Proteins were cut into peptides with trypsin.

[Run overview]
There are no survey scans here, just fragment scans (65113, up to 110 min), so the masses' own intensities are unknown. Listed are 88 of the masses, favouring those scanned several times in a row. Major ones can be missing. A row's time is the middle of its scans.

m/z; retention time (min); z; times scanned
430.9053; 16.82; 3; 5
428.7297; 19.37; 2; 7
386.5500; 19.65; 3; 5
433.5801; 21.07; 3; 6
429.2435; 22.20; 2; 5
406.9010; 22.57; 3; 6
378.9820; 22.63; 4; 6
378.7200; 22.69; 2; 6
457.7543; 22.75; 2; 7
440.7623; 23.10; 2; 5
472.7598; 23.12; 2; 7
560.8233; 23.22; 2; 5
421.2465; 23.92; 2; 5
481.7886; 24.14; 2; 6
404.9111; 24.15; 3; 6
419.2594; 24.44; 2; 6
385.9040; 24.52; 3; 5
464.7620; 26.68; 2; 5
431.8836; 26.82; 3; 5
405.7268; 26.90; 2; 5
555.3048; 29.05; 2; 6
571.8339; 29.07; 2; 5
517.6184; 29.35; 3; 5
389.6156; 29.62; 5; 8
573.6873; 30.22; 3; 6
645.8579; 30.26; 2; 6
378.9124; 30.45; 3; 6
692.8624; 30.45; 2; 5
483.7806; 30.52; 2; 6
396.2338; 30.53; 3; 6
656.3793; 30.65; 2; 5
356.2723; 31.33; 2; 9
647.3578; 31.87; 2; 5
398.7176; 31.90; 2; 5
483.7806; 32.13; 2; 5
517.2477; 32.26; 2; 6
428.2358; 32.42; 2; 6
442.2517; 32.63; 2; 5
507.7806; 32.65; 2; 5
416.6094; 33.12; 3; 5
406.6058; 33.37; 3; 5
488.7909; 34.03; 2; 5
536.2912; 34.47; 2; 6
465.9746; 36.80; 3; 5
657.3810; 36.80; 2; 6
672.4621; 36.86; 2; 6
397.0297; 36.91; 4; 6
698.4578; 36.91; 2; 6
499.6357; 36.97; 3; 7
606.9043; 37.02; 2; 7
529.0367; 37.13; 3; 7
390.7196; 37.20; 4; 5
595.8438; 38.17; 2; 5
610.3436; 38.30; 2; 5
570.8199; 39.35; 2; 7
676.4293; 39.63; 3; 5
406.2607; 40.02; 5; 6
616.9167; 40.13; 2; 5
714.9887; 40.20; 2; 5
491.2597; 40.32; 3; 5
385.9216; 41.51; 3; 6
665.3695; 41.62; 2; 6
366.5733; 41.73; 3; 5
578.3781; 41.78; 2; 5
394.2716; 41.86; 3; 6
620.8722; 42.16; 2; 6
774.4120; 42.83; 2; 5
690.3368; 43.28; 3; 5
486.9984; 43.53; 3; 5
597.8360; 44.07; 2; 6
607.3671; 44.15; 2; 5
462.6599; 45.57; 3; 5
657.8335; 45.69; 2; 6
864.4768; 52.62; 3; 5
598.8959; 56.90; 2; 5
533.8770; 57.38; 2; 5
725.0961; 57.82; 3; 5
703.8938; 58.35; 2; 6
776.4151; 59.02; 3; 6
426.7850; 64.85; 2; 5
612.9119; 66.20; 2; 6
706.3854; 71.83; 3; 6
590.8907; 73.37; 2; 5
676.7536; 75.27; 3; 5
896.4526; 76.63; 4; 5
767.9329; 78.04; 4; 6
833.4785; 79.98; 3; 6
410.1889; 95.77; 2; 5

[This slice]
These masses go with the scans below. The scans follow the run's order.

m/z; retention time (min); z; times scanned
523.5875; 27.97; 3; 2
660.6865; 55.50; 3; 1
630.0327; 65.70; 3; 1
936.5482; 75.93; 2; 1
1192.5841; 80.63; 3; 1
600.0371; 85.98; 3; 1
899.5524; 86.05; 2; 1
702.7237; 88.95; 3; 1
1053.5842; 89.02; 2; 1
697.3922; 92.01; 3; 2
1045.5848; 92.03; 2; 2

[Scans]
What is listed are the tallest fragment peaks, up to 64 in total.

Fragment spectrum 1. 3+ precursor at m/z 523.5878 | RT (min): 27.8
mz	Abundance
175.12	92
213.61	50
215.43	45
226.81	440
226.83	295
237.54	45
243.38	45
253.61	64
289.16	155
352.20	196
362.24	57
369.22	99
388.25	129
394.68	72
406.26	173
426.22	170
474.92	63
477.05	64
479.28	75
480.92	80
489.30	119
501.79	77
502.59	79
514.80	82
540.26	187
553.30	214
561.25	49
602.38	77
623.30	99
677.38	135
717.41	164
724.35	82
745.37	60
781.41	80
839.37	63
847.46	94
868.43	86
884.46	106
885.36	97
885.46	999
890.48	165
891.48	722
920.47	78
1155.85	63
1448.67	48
Identified fragments: 175.12 y_1, 289.16 y_3, 426.22 y_4, 213.61 y_4++, 540.26 y_5, 394.68 y_7++, 406.26 b_1, 553.30 b_2, 781.41 b_4, 623.30 y_6-CH4SO, 724.35 y_7-CH4SO, 839.37 y_8-CH4SO, 885.36 y_8-H2O, 489.30 b_2-CH4SO, 602.38 b_3-CH4SO, 717.41 b_4-CH4SO
Peptide candidates:
1. [TMTpro]-TM[Oxidation]LDTM[Oxidation]NHGGR [secure]

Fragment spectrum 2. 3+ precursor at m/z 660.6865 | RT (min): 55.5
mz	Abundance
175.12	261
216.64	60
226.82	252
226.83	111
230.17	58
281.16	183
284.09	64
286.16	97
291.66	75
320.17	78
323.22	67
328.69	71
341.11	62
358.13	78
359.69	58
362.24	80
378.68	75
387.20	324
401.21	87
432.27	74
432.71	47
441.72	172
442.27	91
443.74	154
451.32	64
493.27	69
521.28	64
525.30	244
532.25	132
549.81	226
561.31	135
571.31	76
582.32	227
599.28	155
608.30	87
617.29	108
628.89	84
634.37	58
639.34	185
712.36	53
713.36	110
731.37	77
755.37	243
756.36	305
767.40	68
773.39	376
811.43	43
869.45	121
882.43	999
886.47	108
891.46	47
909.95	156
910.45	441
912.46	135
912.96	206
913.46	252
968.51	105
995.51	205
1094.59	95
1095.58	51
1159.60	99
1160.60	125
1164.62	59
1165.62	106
Identified fragments: 175.12 y_1, 432.27 y_3, 216.64 y_3++, 561.31 y_4, 281.16 y_4++, 773.39 y_6, 387.20 y_6++, 886.47 y_7, 443.74 y_7++, 493.27 y_8++, 549.81 y_9++, 362.24 b_1, 525.30 b_2, 582.32 b_3, 639.34 b_4, 767.40 b_5, 882.43 b_6, 995.51 b_7, 755.37 y_6-H2O, 756.36 y_6-NH3, 378.68 y_6-NH3++, 869.45 y_7-NH3, 968.51 y_8-NH3, 358.13 internal GGQD, 599.28 internal PDETR
Peptide candidates:
1. [TMTpro]-GYGGQDIVLPDETRR [secure]

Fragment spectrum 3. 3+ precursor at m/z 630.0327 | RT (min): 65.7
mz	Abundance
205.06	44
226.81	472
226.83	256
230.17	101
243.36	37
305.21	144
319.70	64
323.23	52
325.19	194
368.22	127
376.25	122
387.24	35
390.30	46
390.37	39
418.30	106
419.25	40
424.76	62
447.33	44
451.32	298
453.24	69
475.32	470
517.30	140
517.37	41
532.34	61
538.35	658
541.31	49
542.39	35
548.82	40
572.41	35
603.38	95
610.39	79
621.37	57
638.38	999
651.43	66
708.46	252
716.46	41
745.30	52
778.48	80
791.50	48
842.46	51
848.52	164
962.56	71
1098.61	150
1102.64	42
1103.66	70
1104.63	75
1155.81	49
Identified fragments: 451.32 y_1, 538.35 y_2, 651.43 y_3, 708.46 y_4, 376.25 b_1, 475.32 b_2, 638.38 b_3, 848.52 b_5, 962.56 b_6, 791.50 y_5-CH4SO, 419.25 y_5-H2O++, 447.33 a_2, 610.39 a_3, 205.06 internal M[Oxidation]G, 325.19 internal PIN, 305.21 whole tag
Peptide candidates:
1. [TMTpro]-AVYPINAM[Oxidation]GISK[TMTpro] [secure]

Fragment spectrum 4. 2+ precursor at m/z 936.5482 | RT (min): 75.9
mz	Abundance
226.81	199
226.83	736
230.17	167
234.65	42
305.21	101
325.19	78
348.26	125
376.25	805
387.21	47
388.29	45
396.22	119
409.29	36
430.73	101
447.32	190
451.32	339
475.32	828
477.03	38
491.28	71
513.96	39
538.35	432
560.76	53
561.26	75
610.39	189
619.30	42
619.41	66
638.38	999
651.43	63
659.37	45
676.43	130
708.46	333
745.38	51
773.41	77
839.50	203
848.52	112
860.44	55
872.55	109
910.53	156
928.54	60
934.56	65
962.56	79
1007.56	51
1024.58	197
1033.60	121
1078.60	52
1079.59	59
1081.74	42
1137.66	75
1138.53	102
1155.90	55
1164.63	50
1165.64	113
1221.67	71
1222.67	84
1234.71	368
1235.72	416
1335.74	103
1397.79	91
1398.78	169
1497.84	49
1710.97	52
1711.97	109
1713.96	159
Relative to scan 3, the neutral mass is about 15.99 Da lighter. The peaks in common include that scan's b_2, b_3, b_5, b_6, y_1, y_2, y_3 and y_4.
Identified fragments: 451.32 y_1, 538.35 y_2, 651.43 y_3, 708.46 y_4, 839.50 y_5, 910.53 y_6, 1024.58 y_7, 1137.66 y_8, 1234.71 y_9, 376.25 b_1, 475.32 b_2, 638.38 b_3, 848.52 b_5, 962.56 b_6, 1033.60 b_7, 1164.63 b_8, 1221.67 b_9, 348.26 a_1, 447.32 a_2, 610.39 a_3, 934.56 a_6, 325.19 internal PIN, 396.22 internal PINA, 305.21 whole tag, 1222.67 b_9 iso1, 1235.72 y_9 iso1
Peptide candidates:
1. [TMTpro]-AVYPINAMGISK[TMTpro] [secure]

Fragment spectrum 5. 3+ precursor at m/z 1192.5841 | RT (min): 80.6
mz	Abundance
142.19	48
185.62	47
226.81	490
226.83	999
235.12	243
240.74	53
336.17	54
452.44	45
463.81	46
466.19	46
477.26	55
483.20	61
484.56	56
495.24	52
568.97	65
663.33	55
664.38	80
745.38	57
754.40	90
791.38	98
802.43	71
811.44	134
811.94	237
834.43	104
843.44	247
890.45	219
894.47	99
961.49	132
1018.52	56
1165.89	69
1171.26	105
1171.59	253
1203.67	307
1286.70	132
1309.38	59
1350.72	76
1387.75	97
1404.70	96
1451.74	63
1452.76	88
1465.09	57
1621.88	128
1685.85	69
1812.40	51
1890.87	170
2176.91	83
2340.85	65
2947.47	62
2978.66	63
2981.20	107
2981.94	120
Identified fragments: 664.38 y_6, 894.47 y_8, 1203.67 y_11, 1350.72 y_12, 1451.74 y_13, 1685.85 y_15, 843.44 y_15++, 477.26 b_2, 663.33 b_4, 791.38 b_5, 890.45 b_6, 961.49 b_7, 1018.52 b_8, 1404.70 b_12, 1890.87 b_16, 1286.70 y_12-CH4SO, 1387.75 y_13-CH4SO, 1621.88 y_15-CH4SO, 811.44 y_15-CH4SO++, 834.43 y_15-H2O++, 1171.26 precursor-CH4SO+++, 336.17 internal PHT, 811.94 y_15-CH4SO++ iso1, 1171.59 precursor-CH4SO+++ iso1
Peptide candidates:
1. [TMTpro]-GDGEQVAGGETVANWDPHTM[Oxidation]PVITEVSGFVR [probable]

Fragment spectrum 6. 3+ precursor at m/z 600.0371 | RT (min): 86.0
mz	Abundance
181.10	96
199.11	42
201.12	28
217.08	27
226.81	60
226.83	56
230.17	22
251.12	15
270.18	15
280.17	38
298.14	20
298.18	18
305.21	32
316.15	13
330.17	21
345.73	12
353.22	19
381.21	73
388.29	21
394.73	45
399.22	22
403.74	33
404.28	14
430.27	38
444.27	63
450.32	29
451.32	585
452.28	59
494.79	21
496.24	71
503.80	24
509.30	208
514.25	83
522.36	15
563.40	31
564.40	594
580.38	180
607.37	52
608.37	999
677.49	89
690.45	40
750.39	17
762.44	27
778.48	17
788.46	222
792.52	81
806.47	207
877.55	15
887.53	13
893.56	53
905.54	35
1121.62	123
Identified fragments: 451.32 y_1, 564.40 y_2, 677.49 y_3, 792.52 y_4, 893.56 y_5, 452.28 b_1, 509.30 b_2, 608.37 b_3, 806.47 b_5, 905.54 b_6, 1121.62 b_8, 788.46 b_5-H2O, 887.53 b_6-H2O, 580.38 a_3, 778.48 a_5, 877.55 a_6, 181.10 internal PT-H2O, 199.11 internal PT, 201.12 internal TV, 217.08 internal TD, 280.17 internal VPT-H2O, 298.14 internal VTD-H2O, 298.18 internal VPT, 316.15 internal VTD, 330.17 internal TDI, 399.22 internal PTVT, 514.25 internal PTVTD, 305.21 whole tag
Peptide candidates:
1. [TMTpro]-FGVPTVTDIIK[TMTpro] [secure]

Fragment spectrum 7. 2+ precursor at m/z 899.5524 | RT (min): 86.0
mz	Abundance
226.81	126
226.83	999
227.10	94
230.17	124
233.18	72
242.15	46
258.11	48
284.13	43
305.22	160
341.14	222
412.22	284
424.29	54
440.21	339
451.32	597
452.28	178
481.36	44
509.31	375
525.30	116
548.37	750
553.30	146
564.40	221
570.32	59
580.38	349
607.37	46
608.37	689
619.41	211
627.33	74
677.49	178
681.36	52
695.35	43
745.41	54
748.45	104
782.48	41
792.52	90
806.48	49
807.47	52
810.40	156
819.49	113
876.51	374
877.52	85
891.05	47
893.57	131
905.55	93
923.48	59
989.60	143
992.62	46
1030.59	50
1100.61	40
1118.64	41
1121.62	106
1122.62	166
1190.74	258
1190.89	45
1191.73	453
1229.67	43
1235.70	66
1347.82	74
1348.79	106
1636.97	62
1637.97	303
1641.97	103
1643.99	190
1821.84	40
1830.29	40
Same neutral mass as scan 6, at another charge and at about the same time. Recurring here: that scan's b_5, b_6, b_8, y_1, y_2, y_3, y_4 and y_5.
Identified fragments: 451.32 y_1, 564.40 y_2, 677.49 y_3, 792.52 y_4, 893.57 y_5, 992.62 y_6, 1190.74 y_8, 452.28 b_1, 509.31 b_2, 608.37 b_3, 806.48 b_5, 905.55 b_6, 1121.62 b_8, 424.29 a_1, 580.38 a_3, 627.33 internal PTVTDI, 305.22 whole tag
Peptide candidates:
1. [TMTpro]-FGVPTVTDIIK[TMTpro] [secure]

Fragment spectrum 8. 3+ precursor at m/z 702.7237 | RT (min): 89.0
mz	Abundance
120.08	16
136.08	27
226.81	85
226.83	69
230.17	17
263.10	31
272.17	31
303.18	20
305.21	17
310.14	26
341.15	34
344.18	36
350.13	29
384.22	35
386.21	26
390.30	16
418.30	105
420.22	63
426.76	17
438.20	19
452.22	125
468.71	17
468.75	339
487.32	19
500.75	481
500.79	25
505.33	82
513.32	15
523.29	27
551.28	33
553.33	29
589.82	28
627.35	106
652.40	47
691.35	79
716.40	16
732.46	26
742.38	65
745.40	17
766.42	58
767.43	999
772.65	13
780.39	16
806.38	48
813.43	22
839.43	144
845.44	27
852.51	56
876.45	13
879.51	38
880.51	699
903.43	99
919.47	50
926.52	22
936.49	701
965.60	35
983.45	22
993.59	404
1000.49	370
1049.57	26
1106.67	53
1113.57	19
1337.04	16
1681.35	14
Identified fragments: 303.18 y_3, 691.35 y_6, 806.38 y_7, 903.43 y_8, 452.22 y_8++, 1000.49 y_9, 500.75 y_9++, 1113.57 y_10, 418.30 b_1, 505.33 b_2, 652.40 b_3, 767.43 b_4, 880.51 b_5, 993.59 b_6, 1106.67 b_7, 386.21 y_4-CH4SO, 627.35 y_6-CH4SO, 742.38 y_7-CH4SO, 839.43 y_8-CH4SO, 420.22 y_8-CH4SO++, 936.49 y_9-CH4SO, 983.45 y_9-NH3, 468.75 y_9-CH4SO++, 1049.57 y_10-CH4SO, 487.32 b_2-H2O, 390.30 a_1, 852.51 a_5, 965.60 a_6, 263.10 internal FD, 310.14 internal PPD, 341.15 internal PDQ, 350.13 internal SFD, 438.20 internal PPDQ, 551.28 internal PPDQI, 120.08 immonium F, 305.21 whole tag
Peptide candidates:
1. [TMTpro]-LSFDILIPPDQIM[Oxidation]GAR [secure]

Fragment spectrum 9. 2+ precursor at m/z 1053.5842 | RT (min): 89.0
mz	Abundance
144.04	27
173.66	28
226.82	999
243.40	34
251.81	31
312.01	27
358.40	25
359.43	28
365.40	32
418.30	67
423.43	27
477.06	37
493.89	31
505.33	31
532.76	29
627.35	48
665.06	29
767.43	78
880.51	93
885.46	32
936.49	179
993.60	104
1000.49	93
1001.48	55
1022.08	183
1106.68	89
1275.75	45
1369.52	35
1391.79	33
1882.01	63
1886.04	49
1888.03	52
The same neutral mass as scan 8, in a different charge state and at about the same time. Shared peaks include that scan's b_1, b_2, b_4, b_5, b_6, b_7 and y_9.
Identified fragments: 1000.49 y_9, 418.30 b_1, 505.33 b_2, 767.43 b_4, 880.51 b_5, 993.60 b_6, 1106.68 b_7, 936.49 y_9-CH4SO, 1275.75 y_12-CH4SO
Peptide candidates:
1. [TMTpro]-LSFDILIPPDQIM[Oxidation]GAR [probable]

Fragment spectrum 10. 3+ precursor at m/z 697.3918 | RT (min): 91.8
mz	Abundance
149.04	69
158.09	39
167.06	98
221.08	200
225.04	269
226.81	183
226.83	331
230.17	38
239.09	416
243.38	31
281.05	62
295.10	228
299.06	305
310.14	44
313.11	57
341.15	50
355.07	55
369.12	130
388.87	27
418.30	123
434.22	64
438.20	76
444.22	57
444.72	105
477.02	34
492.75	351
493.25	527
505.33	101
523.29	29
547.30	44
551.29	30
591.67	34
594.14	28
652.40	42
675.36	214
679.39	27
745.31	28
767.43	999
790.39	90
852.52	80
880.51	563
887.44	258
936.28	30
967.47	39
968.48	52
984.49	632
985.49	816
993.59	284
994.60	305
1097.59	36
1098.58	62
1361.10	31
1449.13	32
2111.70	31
Against scan 8, the neutral mass is about 16.00 Da lighter. The peaks in common include scan 8's b_1, b_2, b_3, b_4, b_5 and b_6. Shifted by that mass, divided by the ion's charge: that scan's y_6 to 675.36, y_7 to 790.39, y_8 to 887.44, y_8++ to 444.22, y_9 to 984.49.
Identified fragments: 434.22 y_4, 547.30 y_5, 675.36 y_6, 790.39 y_7, 887.44 y_8, 444.22 y_8++, 984.49 y_9, 492.75 y_9++, 418.30 b_1, 505.33 b_2, 652.40 b_3, 767.43 b_4, 880.51 b_5, 993.59 b_6, 158.09 y_1-NH3, 967.47 y_9-NH3, 852.52 a_5, 310.14 internal PPD, 341.15 internal PDQ, 438.20 internal PPDQ, 551.29 internal PPDQI, 994.60 b_6 iso1
Peptide candidates:
1. [TMTpro]-LSFDILIPPDQIMGAR [secure]

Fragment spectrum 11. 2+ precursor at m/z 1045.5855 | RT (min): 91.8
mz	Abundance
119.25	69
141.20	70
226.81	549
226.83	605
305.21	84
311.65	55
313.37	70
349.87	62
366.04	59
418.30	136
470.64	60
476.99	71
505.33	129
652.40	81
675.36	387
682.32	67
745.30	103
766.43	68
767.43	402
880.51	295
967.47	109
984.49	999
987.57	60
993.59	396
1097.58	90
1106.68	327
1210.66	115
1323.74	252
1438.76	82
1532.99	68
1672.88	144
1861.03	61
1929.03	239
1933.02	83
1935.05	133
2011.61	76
The same neutral mass as scan 10, in a different charge state and at about the same time. Shared peaks include scan 10's b_1, b_2, b_3, b_4, b_5, b_6, y_6 and y_9.
Identified fragments: 675.36 y_6, 984.49 y_9, 1097.58 y_10, 1210.66 y_11, 1323.74 y_12, 1438.76 y_13, 1672.88 y_15, 418.30 b_1, 505.33 b_2, 652.40 b_3, 767.43 b_4, 880.51 b_5, 993.59 b_6, 1106.68 b_7, 967.47 y_9-NH3, 682.32 internal PPDQIM, 305.21 whole tag
Peptide candidates:
1. [TMTpro]-LSFDILIPPDQIMGAR [secure]

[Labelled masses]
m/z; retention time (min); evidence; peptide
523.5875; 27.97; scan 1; [TMTpro]-TM[Oxidation]LDTM[Oxidation]NHGGR
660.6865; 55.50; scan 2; [TMTpro]-GYGGQDIVLPDETRR
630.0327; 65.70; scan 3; [TMTpro]-AVYPINAM[Oxidation]GISK[TMTpro]
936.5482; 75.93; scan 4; [TMTpro]-AVYPINAMGISK[TMTpro]
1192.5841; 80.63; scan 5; [TMTpro]-GDGEQVAGGETVANWDPHTM[Oxidation]PVITEVSGFVR
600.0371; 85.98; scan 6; [TMTpro]-FGVPTVTDIIK[TMTpro]
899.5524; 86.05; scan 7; [TMTpro]-FGVPTVTDIIK[TMTpro]
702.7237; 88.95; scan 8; [TMTpro]-LSFDILIPPDQIM[Oxidation]GAR
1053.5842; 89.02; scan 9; [TMTpro]-LSFDILIPPDQIM[Oxidation]GAR
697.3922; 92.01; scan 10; [TMTpro]-LSFDILIPPDQIMGAR
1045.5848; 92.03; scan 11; [TMTpro]-LSFDILIPPDQIMGAR